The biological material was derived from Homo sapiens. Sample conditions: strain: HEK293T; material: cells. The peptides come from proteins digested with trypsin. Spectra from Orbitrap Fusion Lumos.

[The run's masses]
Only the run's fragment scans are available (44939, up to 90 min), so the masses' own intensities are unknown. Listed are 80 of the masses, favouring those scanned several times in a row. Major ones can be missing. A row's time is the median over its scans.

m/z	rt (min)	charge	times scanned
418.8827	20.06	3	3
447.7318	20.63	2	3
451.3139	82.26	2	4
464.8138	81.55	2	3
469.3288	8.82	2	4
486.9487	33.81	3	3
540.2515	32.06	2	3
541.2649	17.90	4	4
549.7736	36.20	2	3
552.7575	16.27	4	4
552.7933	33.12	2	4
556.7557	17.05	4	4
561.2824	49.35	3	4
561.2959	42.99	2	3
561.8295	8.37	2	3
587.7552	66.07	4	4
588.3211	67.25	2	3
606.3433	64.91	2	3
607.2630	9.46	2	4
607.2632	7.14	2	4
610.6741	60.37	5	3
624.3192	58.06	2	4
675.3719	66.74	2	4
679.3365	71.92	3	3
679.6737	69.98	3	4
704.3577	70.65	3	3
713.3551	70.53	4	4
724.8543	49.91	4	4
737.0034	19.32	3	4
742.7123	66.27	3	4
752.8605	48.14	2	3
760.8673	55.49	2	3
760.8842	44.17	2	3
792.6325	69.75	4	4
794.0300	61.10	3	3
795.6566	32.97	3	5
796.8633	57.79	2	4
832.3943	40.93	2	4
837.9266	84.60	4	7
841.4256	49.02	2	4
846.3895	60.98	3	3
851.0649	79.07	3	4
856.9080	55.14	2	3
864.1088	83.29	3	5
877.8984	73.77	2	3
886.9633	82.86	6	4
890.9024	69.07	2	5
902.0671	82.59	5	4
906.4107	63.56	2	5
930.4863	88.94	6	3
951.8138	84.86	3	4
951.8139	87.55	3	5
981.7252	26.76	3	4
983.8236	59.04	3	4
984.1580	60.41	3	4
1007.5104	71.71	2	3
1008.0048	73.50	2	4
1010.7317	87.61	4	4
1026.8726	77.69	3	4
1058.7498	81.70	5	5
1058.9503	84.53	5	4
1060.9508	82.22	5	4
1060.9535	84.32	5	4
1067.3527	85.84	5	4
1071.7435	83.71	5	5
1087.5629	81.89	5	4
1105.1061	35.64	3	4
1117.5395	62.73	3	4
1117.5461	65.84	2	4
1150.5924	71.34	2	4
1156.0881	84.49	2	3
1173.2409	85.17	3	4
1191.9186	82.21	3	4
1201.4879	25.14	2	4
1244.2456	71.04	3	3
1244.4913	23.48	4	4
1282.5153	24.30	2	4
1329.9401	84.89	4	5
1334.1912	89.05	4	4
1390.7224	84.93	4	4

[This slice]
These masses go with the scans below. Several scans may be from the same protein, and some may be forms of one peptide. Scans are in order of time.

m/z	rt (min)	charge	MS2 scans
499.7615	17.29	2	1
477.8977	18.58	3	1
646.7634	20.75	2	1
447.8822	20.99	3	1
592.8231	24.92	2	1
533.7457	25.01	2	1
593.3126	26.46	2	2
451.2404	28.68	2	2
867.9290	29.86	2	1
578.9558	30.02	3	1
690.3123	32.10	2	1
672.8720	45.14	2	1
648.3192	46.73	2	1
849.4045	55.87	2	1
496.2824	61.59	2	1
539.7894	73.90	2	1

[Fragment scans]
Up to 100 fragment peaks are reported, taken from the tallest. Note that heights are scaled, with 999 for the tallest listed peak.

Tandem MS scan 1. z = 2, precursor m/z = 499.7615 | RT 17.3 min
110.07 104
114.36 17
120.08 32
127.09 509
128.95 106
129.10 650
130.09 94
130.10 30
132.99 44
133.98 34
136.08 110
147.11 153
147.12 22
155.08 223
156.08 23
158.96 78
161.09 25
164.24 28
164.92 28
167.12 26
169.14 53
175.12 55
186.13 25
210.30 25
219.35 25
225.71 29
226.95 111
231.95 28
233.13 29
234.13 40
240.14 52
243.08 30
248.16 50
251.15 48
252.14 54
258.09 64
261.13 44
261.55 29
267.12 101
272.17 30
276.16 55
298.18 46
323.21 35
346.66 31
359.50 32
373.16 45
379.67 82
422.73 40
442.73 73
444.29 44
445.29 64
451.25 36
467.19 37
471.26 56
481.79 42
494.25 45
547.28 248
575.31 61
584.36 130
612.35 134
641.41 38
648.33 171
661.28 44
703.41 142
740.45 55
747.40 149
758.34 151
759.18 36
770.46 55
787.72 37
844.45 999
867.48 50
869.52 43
Sequences that fit:
  GPPVTPSSEK	secure, 99%
Fragment matches:
| m/z | ion |
|---|---|
| 127.09 | a2 |
| 129.10 | y1-H2O |
| 130.09 | y1-NH3 |
| 147.11 | y1 |
| 155.08 | b2 |
| 234.13 | b3-H2O |
| 252.14 | b3 |
| 276.16 | y2 |
| 298.18 | internal PVT |
| 422.73 | y8^2 |
| 471.26 | y9^2 |
| 547.28 | y5 |
| 648.33 | y6 |
| 747.40 | y7 |
| 844.45 | y8 |

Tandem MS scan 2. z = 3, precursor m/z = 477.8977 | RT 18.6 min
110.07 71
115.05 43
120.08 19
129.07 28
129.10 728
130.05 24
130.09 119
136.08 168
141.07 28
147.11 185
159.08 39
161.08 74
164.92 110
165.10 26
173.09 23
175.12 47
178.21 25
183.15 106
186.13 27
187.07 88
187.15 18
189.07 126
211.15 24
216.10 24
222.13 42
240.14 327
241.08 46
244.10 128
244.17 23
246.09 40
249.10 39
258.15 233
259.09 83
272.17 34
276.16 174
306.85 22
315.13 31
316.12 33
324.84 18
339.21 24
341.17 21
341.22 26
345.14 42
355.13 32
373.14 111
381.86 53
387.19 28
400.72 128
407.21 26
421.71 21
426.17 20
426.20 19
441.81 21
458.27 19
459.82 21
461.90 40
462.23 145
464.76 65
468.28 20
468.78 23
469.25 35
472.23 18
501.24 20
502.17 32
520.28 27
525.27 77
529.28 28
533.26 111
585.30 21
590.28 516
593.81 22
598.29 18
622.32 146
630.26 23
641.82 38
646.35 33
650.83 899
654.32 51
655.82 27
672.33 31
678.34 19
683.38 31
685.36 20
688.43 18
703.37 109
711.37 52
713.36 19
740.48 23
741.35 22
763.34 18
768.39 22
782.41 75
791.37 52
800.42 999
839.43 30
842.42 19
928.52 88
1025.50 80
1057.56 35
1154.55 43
Sequences that fit:
  MGGEEKPIGAGEEK	secure, 99%
Fragment matches:
| m/z | ion |
|---|---|
| 115.05 | internal GG |
| 129.07 | internal GA |
| 129.10 | y1-H2O |
| 130.09 | y1-NH3 |
| 147.11 | y1 |
| 159.08 | internal GE-CO |
| 161.08 | a2 |
| 183.15 | internal PI-CO |
| 187.07 | internal GE |
| 189.07 | b2 |
| 211.15 | internal PI |
| 241.08 | internal EE-H2O |
| 244.10 | internal GGE |
| 246.09 | b3 |
| 258.15 | y2-H2O |
| 259.09 | internal EE |
| 276.16 | y2 |
| 315.13 | internal GAGE |
| 316.12 | internal GEE |
| 339.21 | internal PIGA |
| 373.14 | internal GGEE |
| 387.19 | y3-H2O |
| 400.72 | y8^2 |
| 462.23 | y4 |
| 464.76 | y9^2 |
| 472.23 | precursor-NH3^3 |
| 520.28 | y10-H2O^2 |
| 525.27 | internal PIGAGE |
| 529.28 | y10^2 |
| 533.26 | y5 |
| 590.28 | y6 |
| 593.81 | y11^2 |
| 622.32 | y12^2 |
| 641.82 | y13-H2O^2 |
| 650.83 | y13^2 |
| 685.36 | y7-H2O |
| 703.37 | y7 |
| 782.41 | y8-H2O |
| 800.42 | y8 |
| 842.42 | b8 |
| 928.52 | y9 |
| 1057.56 | y10 |

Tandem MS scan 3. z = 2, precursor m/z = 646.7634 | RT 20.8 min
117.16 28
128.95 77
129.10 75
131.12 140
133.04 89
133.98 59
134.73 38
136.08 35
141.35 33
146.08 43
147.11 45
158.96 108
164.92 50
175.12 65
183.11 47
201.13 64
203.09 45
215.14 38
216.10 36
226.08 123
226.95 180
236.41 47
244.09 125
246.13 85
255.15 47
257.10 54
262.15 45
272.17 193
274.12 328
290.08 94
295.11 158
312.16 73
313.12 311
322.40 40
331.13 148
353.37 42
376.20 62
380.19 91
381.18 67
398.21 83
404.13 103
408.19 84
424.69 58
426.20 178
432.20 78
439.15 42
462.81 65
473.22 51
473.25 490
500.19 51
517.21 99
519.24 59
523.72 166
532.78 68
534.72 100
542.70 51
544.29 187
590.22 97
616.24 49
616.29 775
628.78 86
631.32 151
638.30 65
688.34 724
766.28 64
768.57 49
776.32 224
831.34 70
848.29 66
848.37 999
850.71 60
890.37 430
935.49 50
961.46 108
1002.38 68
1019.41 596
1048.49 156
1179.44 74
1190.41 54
Sequences that fit:
  LC[Carbamidomethyl]ENC[Carbamidomethyl]PSC[Carbamidomethyl]PR	secure, 99%
Fragment matches:
| m/z | ion |
|---|---|
| 133.04 | imm(C(cam)) |
| 175.12 | y1 |
| 246.13 | a2 |
| 255.15 | y2-NH3 |
| 272.17 | y2 |
| 274.12 | b2 |
| 404.13 | internal C[Carbamidomethyl]EN |
| 432.20 | y3 |
| 500.19 | b4-NH3 |
| 517.21 | b4 |
| 519.24 | y4 |
| 590.22 | y9^2 |
| 616.29 | y5 |
| 776.32 | y6 |
| 890.37 | y7 |
| 1002.38 | y8-NH3 |
| 1019.41 | y8 |
| 1179.44 | y9 |
Likely interfering peptide: ENSLC[Carbamidomethyl]GSAPNSR/2 at m/z 646.29, with b2 244.09, y2 262.15, b3 331.13, y3 376.20, y4 473.25, y5 544.29, y6 631.32, y7 688.34, y8 848.37, y9 961.46, y10 1048.49

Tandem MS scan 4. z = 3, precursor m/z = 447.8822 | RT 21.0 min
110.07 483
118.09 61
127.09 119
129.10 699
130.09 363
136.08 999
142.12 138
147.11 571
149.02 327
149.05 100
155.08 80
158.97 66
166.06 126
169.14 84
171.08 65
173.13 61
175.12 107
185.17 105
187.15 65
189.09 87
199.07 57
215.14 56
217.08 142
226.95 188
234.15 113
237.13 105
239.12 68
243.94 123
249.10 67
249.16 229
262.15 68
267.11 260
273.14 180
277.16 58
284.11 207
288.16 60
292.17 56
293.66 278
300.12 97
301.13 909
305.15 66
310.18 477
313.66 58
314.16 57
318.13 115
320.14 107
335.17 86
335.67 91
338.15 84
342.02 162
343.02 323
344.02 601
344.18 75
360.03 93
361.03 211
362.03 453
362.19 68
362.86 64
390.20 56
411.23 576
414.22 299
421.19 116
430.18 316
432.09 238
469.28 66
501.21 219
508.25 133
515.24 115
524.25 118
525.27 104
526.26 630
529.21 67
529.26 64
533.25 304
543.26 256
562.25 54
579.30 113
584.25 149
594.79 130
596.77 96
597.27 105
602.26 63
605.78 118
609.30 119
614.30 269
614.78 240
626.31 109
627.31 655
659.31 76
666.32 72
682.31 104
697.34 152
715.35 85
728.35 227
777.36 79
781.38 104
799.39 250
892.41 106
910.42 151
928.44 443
Sequences that fit:
  LYHEATTDTYK	secure, 99%
Fragment matches:
| m/z | ion |
|---|---|
| 110.07 | imm(H) |
| 129.10 | y1-H2O |
| 130.09 | y1-NH3 |
| 136.08 | imm(Y) |
| 147.11 | y1 |
| 189.09 | internal TD-CO |
| 199.07 | internal TD-H2O |
| 217.08 | internal TD |
| 239.12 | internal HE-CO |
| 249.10 | internal HE-H2O |
| 249.16 | a2 |
| 267.11 | internal HE |
| 273.14 | internal YH-CO |
| 277.16 | b2 |
| 292.17 | y2-H2O |
| 300.12 | internal TTD-H2O |
| 301.13 | internal YH |
| 305.15 | y5-H2O^2 |
| 310.18 | y2 |
| 314.16 | y5^2 |
| 318.13 | internal TTD |
| 320.14 | internal HEA-H2O |
| 338.15 | internal HEA |
| 411.23 | y3 |
| 414.22 | b3 |
| 430.18 | internal YHE |
| 501.21 | internal YHEA |
| 508.25 | y4-H2O |
| 524.25 | y9-H2O^2 |
| 526.26 | y4 |
| 533.25 | y9^2 |
| 543.26 | b4 |
| 605.78 | y10-H2O^2 |
| 609.30 | y5-H2O |
| 614.30 | b5 |
| 614.78 | y10^2 |
| 627.31 | y5 |
| 697.34 | b6-H2O |
| 715.35 | b6 |
| 728.35 | y6 |
| 781.38 | y7-H2O |
| 799.39 | y7 |
| 910.42 | y8-H2O |
| 928.44 | y8 |

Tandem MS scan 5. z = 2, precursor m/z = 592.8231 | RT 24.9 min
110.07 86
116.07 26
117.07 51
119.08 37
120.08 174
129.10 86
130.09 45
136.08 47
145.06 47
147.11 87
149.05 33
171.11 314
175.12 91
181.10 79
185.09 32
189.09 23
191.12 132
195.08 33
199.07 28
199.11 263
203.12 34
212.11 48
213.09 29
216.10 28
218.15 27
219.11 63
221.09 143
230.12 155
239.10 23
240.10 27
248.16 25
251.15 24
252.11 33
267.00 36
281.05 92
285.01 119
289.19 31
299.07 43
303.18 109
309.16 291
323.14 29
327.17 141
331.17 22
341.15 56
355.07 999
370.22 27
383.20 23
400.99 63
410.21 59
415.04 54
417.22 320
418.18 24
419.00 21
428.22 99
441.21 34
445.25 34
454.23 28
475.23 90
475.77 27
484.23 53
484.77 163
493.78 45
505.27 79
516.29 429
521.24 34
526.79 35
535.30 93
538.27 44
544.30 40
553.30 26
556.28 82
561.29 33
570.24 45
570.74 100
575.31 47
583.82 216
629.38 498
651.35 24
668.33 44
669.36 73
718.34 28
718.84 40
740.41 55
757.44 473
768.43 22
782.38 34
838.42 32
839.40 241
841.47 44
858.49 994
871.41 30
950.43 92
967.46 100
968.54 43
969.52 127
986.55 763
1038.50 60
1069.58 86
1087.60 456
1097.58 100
Sequences that fit:
  PTAGLAGTGVQGR	probable, 85%
  none of these	outside chance, 15%
Fragment matches:
| m/z | ion |
|---|---|
| 171.11 | a2 |
| 175.12 | y1 |
| 181.10 | b2-H2O |
| 199.11 | b2 |
| 212.11 | internal TAG-H2O |
| 216.10 | internal GTG |
| 230.12 | internal TAG |
| 309.16 | b4-H2O |
| 327.17 | b4 |
| 484.77 | y11-H2O^2 |
| 493.78 | y11^2 |
| 516.29 | y5 |
| 535.30 | y12-H2O^2 |
| 544.30 | y12^2 |
| 583.82 | precursor-H2O^2 |
| 651.35 | b8-H2O |
| 669.36 | b8 |
| 841.47 | y9-NH3 |
| 858.49 | y9 |
| 968.54 | y11-H2O |
| 969.52 | y11-NH3 |
| 986.55 | y11 |
| 1069.58 | y12-H2O |
| 1087.60 | y12 |

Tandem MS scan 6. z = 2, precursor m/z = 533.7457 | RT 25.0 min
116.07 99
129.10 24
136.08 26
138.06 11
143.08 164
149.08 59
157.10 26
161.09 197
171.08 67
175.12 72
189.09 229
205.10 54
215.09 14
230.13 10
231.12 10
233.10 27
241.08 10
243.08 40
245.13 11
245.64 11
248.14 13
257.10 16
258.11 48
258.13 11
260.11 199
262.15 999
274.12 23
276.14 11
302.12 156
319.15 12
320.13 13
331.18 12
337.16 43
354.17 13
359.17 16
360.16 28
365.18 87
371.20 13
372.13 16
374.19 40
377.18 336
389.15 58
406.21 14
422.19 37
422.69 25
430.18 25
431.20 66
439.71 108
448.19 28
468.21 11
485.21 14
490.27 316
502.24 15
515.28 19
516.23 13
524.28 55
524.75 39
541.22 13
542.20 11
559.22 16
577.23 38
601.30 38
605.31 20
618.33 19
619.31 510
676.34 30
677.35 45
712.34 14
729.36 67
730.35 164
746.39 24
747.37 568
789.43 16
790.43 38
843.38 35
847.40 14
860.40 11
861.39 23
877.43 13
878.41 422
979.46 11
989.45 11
Sequences that fit: unidentified

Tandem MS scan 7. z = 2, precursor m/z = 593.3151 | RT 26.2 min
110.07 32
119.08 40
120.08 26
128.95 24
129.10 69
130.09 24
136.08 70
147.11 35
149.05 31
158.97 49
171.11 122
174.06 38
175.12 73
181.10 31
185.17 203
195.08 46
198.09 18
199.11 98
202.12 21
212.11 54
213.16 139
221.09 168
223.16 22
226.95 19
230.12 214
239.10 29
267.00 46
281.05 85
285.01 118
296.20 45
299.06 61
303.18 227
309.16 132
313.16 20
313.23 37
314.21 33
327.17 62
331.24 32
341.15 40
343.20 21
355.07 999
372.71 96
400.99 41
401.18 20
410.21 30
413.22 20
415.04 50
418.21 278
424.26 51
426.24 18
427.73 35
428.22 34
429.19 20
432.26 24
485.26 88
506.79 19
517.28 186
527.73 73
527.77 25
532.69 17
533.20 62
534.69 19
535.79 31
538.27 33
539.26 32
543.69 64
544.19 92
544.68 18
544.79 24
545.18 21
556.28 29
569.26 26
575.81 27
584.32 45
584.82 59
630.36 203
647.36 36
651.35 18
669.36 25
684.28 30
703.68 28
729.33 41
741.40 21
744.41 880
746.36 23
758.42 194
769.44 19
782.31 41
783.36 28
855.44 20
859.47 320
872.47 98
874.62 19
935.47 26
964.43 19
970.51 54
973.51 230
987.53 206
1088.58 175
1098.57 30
Sequences that fit:
  PTAGLAGTGVQ[Deamidated]GR	outside chance, 25%
  none of these	favoured, 75%
Fragment matches:
| m/z | ion |
|---|---|
| 171.11 | a2 |
| 175.12 | y1 |
| 181.10 | b2-H2O |
| 199.11 | b2 |
| 212.11 | internal TAG-H2O |
| 230.12 | internal TAG |
| 309.16 | b4-H2O |
| 327.17 | b4 |
| 343.20 | internal TAGL |
| 485.26 | y11-H2O^2 |
| 517.28 | y5 |
| 535.79 | y12-H2O^2 |
| 544.79 | y12^2 |
| 584.32 | precursor-H2O^2 |
| 584.82 | precursor-H2O^2 iso1 |
| 651.35 | b8-H2O |
| 669.36 | b8 |
| 859.47 | y9 |
| 970.51 | y11-NH3 |
| 987.53 | y11 |
| 1088.58 | y12 |

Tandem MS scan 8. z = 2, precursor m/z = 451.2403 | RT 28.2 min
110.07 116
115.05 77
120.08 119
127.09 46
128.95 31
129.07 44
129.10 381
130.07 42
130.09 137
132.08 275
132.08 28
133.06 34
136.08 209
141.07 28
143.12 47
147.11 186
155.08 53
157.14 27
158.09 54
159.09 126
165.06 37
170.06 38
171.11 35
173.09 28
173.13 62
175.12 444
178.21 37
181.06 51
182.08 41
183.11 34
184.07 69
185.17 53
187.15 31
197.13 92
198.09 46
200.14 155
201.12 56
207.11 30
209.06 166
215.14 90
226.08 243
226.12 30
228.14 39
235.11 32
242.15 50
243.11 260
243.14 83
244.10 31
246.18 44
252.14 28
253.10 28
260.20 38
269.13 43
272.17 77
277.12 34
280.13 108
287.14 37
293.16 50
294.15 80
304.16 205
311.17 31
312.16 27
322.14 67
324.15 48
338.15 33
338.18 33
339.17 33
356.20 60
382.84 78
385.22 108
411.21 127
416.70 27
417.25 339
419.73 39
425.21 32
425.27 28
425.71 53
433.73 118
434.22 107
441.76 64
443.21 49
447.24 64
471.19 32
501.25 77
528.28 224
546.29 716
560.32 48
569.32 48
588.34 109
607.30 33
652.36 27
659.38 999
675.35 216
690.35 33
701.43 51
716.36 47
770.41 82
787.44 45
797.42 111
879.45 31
Sequences that fit:
  NQLEIER	secure, 99%
Fragment matches:
| m/z | ion |
|---|---|
| 158.09 | y1-NH3 |
| 175.12 | y1 |
| 215.14 | internal LE-CO |
| 226.08 | b2-NH3 |
| 242.15 | internal QL |
| 243.11 | b2 |
| 243.14 | internal LE |
| 287.14 | y2-NH3 |
| 304.16 | y2 |
| 338.18 | b3-H2O |
| 339.17 | b3-NH3 |
| 356.20 | b3 |
| 385.22 | y6-H2O^2 |
| 417.25 | y3 |
| 528.28 | y4-H2O |
| 546.29 | y4 |
| 659.38 | y5 |
| 770.41 | y6-NH3 |
| 787.44 | y6 |

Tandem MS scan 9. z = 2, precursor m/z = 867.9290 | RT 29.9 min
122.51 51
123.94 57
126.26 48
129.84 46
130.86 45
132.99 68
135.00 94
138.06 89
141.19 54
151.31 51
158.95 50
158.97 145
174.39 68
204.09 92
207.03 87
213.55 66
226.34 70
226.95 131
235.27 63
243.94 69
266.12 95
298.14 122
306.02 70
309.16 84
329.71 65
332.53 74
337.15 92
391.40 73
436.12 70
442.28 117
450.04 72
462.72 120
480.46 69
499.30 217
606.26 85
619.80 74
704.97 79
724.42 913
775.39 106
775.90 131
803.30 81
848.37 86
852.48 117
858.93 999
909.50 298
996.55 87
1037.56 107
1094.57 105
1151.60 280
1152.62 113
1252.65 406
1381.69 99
Sequences that fit:
  QGPAETGGQGQPQGPGLR	secure, 99%
Fragment matches:
| m/z | ion |
|---|---|
| 266.12 | b3-NH3 |
| 298.14 | internal PAE |
| 337.15 | b4-NH3 |
| 442.28 | y4 |
| 499.30 | y5 |
| 724.42 | y7 |
| 775.39 | y16^2 |
| 775.90 | y16^2 iso1 |
| 852.48 | y8 |
| 858.93 | precursor-H2O^2 |
| 909.50 | y9 |
| 1037.56 | y10 |
| 1094.57 | y11 |
| 1151.60 | y12 |
| 1252.65 | y13 |
| 1381.69 | y14 |

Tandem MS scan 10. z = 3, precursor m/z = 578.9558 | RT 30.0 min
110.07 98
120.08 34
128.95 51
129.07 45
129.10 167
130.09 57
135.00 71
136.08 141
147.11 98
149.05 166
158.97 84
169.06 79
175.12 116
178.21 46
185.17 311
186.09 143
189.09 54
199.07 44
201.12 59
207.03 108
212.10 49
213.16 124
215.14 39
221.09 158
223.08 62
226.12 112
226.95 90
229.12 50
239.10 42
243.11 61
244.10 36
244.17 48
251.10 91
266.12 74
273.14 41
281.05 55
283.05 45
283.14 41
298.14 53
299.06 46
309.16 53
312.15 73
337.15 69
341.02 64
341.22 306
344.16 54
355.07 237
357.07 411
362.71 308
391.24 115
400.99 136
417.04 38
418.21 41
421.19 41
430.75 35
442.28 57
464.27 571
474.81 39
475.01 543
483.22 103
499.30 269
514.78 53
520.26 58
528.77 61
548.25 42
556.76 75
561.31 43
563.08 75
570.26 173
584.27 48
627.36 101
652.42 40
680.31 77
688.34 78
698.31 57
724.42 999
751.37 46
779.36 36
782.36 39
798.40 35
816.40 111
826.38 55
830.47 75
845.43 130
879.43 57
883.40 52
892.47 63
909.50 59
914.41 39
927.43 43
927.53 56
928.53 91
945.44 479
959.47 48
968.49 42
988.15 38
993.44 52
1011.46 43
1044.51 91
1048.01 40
The same neutral mass as scan 9, in a different charge state and at about the same time. Shared peaks include scan 9's y4, y5, y7 and y9.
Sequences that fit:
  QGPAETGGQGQPQGPGLR	secure, 99%
Fragment matches:
| m/z | ion |
|---|---|
| 169.06 | b2-NH3 |
| 175.12 | y1 |
| 186.09 | b2 |
| 212.10 | internal GPG |
| 226.12 | internal GPA |
| 243.11 | internal GGQ |
| 266.12 | b3-NH3 |
| 283.14 | b3 |
| 298.14 | internal PAE |
| 337.15 | b4-NH3 |
| 344.16 | internal TGGQ |
| 362.71 | y7^2 |
| 442.28 | y4 |
| 483.22 | b5 |
| 499.30 | y5 |
| 584.27 | b6 |
| 627.36 | y6 |
| 680.31 | b8-H2O |
| 698.31 | b8 |
| 724.42 | y7 |
| 826.38 | b9 |
| 883.40 | b10 |
| 892.47 | y9-NH3 |
| 909.50 | y9 |
| 993.44 | b11-H2O |
| 1011.46 | b11 |

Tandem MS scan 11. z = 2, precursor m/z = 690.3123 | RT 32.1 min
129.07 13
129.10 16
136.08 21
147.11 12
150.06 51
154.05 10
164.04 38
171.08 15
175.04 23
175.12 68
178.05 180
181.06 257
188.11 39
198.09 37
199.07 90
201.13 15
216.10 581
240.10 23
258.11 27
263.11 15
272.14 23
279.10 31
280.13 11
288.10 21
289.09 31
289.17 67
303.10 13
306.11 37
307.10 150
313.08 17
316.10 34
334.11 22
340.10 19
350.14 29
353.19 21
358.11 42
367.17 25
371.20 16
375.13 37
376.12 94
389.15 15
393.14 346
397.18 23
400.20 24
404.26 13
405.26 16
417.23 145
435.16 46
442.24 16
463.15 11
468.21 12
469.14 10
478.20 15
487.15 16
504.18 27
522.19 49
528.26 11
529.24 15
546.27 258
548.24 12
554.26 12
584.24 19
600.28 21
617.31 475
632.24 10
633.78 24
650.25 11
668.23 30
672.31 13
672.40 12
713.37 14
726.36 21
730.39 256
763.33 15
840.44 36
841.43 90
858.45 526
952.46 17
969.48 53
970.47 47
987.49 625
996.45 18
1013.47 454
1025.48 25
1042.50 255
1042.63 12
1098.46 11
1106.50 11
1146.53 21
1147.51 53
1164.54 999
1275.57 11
Sequences that fit: no peptide assigned

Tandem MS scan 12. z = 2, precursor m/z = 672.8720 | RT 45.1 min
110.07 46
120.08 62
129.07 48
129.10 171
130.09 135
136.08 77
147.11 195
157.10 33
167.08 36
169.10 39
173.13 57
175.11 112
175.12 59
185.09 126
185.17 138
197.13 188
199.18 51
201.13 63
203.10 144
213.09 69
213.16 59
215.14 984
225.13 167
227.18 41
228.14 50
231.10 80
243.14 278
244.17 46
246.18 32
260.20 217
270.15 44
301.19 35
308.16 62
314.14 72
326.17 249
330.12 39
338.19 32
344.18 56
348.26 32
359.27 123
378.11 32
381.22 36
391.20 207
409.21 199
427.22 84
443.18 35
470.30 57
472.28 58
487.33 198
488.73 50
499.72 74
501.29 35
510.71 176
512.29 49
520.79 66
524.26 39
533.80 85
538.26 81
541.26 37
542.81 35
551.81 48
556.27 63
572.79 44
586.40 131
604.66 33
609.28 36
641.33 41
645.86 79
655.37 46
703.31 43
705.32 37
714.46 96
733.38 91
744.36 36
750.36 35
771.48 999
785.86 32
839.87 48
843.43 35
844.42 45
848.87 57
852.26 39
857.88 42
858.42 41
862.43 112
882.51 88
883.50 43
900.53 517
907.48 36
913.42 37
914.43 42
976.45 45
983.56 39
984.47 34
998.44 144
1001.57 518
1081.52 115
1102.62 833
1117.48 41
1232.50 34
Sequences that fit:
  EITTEGQVQVLK	secure, 99%
Fragment matches:
| m/z | ion |
|---|---|
| 129.10 | y1-H2O |
| 130.09 | y1-NH3 |
| 147.11 | y1 |
| 175.11 | internal TT-CO |
| 185.09 | internal TT-H2O |
| 185.17 | internal VL-CO |
| 203.10 | internal TT |
| 213.09 | internal TE-H2O |
| 213.16 | internal VL |
| 215.14 | a2 |
| 225.13 | b2-H2O |
| 228.14 | internal QV |
| 231.10 | internal TE |
| 243.14 | b2 |
| 260.20 | y2 |
| 326.17 | b3-H2O |
| 344.18 | b3 |
| 359.27 | y3 |
| 427.22 | b4-H2O |
| 470.30 | y4-NH3 |
| 487.33 | y4 |
| 501.29 | y9^2 |
| 542.81 | y10-H2O^2 |
| 551.81 | y10^2 |
| 556.27 | b5-H2O |
| 586.40 | y5 |
| 714.46 | y6 |
| 771.48 | y7 |
| 858.42 | b8 |
| 882.51 | y8-H2O |
| 883.50 | y8-NH3 |
| 900.53 | y8 |
| 983.56 | y9-H2O |
| 1001.57 | y9 |
| 1102.62 | y10 |

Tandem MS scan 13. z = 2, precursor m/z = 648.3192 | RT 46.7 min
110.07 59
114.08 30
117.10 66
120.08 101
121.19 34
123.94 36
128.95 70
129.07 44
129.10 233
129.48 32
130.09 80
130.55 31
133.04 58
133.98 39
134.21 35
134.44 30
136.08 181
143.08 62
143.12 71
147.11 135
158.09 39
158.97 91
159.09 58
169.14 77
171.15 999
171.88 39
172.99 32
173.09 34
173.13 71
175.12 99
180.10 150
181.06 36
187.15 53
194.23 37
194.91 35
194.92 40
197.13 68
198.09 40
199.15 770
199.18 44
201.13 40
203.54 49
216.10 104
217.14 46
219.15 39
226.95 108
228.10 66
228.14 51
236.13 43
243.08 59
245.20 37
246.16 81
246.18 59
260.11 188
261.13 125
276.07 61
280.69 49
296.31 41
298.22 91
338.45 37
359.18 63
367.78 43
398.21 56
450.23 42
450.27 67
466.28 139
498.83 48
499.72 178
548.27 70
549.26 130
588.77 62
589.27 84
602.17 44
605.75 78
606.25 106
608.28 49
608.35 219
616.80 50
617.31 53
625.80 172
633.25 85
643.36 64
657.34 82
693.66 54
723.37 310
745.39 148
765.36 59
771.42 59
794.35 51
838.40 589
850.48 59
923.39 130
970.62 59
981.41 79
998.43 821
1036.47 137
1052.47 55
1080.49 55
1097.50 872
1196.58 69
Sequences that fit:
  VVVC[Carbamidomethyl]DN[Deamidated]GTGFVK	secure, 99%
Fragment matches:
| m/z | ion |
|---|---|
| 120.08 | imm(F) |
| 129.10 | y1-H2O |
| 130.09 | y1-NH3 |
| 133.04 | imm(C(cam)) |
| 147.11 | y1 |
| 171.15 | a2 |
| 198.09 | internal GTG-H2O |
| 199.15 | b2 |
| 216.10 | internal GTG |
| 246.18 | y2 |
| 260.11 | internal VC[Carbamidomethyl] |
| 276.07 | internal C[Carbamidomethyl]D |
| 298.22 | b3 |
| 359.18 | internal VVC[Carbamidomethyl] |
| 450.27 | y4 |
| 499.72 | y9^2 |
| 549.26 | y10^2 |
| 608.35 | y6 |
| 723.37 | y7 |
| 838.40 | y8 |
| 981.41 | y9-NH3 |
| 998.43 | y9 |
| 1097.50 | y10 |
| 1196.58 | y11 |

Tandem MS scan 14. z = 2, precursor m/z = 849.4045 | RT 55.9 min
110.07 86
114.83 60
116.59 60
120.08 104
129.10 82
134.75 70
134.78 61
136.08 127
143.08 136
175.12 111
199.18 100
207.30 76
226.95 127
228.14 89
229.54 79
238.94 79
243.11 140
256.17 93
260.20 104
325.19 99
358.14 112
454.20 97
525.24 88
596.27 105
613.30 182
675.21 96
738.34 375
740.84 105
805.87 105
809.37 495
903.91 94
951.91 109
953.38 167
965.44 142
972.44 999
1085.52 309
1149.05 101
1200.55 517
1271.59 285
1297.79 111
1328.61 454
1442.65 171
Sequences that fit:
  AALNGADIYAGC[Carbamidomethyl]C[Carbamidomethyl]TLK	secure, 99%
Fragment matches:
| m/z | ion |
|---|---|
| 129.10 | y1-H2O |
| 136.08 | imm(Y) |
| 143.08 | b2 |
| 228.14 | internal LN |
| 243.11 | internal NGA |
| 256.17 | b3 |
| 260.20 | y2 |
| 358.14 | internal NGAD |
| 596.27 | b7-NH3 |
| 613.30 | b7 |
| 738.34 | y6 |
| 809.37 | y7 |
| 972.44 | y8 |
| 1085.52 | y9 |
| 1200.55 | y10 |
| 1271.59 | y11 |
| 1328.61 | y12 |
| 1442.65 | y13 |

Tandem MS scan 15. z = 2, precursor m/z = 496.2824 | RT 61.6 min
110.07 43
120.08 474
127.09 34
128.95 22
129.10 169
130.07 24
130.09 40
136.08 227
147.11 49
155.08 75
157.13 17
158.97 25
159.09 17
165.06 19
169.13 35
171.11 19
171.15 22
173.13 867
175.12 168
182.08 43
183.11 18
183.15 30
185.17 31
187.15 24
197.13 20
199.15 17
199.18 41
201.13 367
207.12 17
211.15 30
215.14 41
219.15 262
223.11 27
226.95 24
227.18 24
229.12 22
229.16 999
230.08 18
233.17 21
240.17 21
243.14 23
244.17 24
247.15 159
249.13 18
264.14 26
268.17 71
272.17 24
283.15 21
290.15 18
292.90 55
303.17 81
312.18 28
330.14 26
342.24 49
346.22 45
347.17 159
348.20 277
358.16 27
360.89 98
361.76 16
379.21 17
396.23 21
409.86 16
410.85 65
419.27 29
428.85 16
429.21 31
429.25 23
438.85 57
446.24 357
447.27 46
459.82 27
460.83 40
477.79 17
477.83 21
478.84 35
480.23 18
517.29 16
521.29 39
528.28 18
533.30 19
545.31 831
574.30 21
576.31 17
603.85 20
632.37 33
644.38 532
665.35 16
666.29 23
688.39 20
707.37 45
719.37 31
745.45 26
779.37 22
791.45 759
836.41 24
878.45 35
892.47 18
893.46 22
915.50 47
Sequences that fit:
  SLFVVVGDR	secure, 99%
Fragment matches:
| m/z | ion |
|---|---|
| 120.08 | imm(F) |
| 171.15 | internal VV-CO |
| 173.13 | a2 |
| 175.12 | y1 |
| 183.11 | b2-H2O |
| 199.15 | internal VV |
| 201.13 | b2 |
| 219.15 | internal FV-CO |
| 247.15 | internal FV |
| 290.15 | y2 |
| 330.14 | y3-NH3 |
| 346.22 | internal FVV |
| 347.17 | y3 |
| 348.20 | b3 |
| 396.23 | y7^2 |
| 419.27 | a4 |
| 429.21 | y4-NH3 |
| 429.25 | b4-H2O |
| 446.24 | y4 |
| 447.27 | b4 |
| 528.28 | y5-NH3 |
| 545.31 | y5 |
| 644.38 | y6 |
| 791.45 | y7 |

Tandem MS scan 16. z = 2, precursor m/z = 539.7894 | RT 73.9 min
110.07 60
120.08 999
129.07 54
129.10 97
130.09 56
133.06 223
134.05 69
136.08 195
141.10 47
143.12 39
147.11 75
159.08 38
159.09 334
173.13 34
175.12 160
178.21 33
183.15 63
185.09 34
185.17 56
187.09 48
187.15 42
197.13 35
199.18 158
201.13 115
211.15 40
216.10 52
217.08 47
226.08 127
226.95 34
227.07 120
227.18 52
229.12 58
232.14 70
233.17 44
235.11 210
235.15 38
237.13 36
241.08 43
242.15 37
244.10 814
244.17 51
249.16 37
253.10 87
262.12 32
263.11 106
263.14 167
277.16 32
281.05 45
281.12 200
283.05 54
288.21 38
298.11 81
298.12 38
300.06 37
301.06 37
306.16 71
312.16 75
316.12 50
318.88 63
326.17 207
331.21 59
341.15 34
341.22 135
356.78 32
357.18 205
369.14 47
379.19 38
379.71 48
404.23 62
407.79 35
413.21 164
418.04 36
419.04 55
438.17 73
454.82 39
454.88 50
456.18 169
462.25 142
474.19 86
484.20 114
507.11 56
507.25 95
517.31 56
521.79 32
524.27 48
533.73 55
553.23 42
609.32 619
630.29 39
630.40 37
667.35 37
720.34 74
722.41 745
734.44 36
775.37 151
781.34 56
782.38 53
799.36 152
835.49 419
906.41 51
Sequences that fit:
  DQIIFMVGR	secure, 99%
Fragment matches:
| m/z | ion |
|---|---|
| 120.08 | imm(F) |
| 175.12 | y1 |
| 199.18 | internal II-CO |
| 216.10 | a2 |
| 226.08 | b2-H2O |
| 227.07 | b2-NH3 |
| 227.18 | internal II |
| 232.14 | y2 |
| 242.15 | internal QI |
| 244.10 | b2 |
| 331.21 | y3 |
| 357.18 | b3 |
| 462.25 | y4 |
| 609.32 | y5 |
| 722.41 | y6 |
| 835.49 | y7 |

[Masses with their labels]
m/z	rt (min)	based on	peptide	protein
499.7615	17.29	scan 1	GPPVTPSSEK	CLASP1
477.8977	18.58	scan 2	MGGEEKPIGAGEEK	TARS1
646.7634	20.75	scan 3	LC[Carbamidomethyl]ENC[Carbamidomethyl]PSC[Carbamidomethyl]PR	DICER1
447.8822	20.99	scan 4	LYHEATTDTYK	TMEM70
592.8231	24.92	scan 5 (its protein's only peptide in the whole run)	PTAGLAGTGVQGR	EME2 (rests on one peptide)
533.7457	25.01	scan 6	unlabelled	-
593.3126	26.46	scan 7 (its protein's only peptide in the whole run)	PTAGLAGTGVQ[Deamidated]GR (only a guess)	EME2, if the peptide is right (rests on one peptide)
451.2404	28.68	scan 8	NQLEIER	SART3
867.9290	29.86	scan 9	QGPAETGGQGQPQGPGLR	SCO2
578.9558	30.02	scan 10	QGPAETGGQGQPQGPGLR	SCO2
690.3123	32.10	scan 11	unlabelled	-
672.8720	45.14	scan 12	EITTEGQVQVLK	IPO11
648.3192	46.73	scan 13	VVVC[Carbamidomethyl]DN[Deamidated]GTGFVK	ACTR2
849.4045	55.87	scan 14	AALNGADIYAGC[Carbamidomethyl]C[Carbamidomethyl]TLK	HNRNPLL
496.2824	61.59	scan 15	SLFVVVGDR	NAT10
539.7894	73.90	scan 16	DQIIFMVGR	ARAF (or a close relative)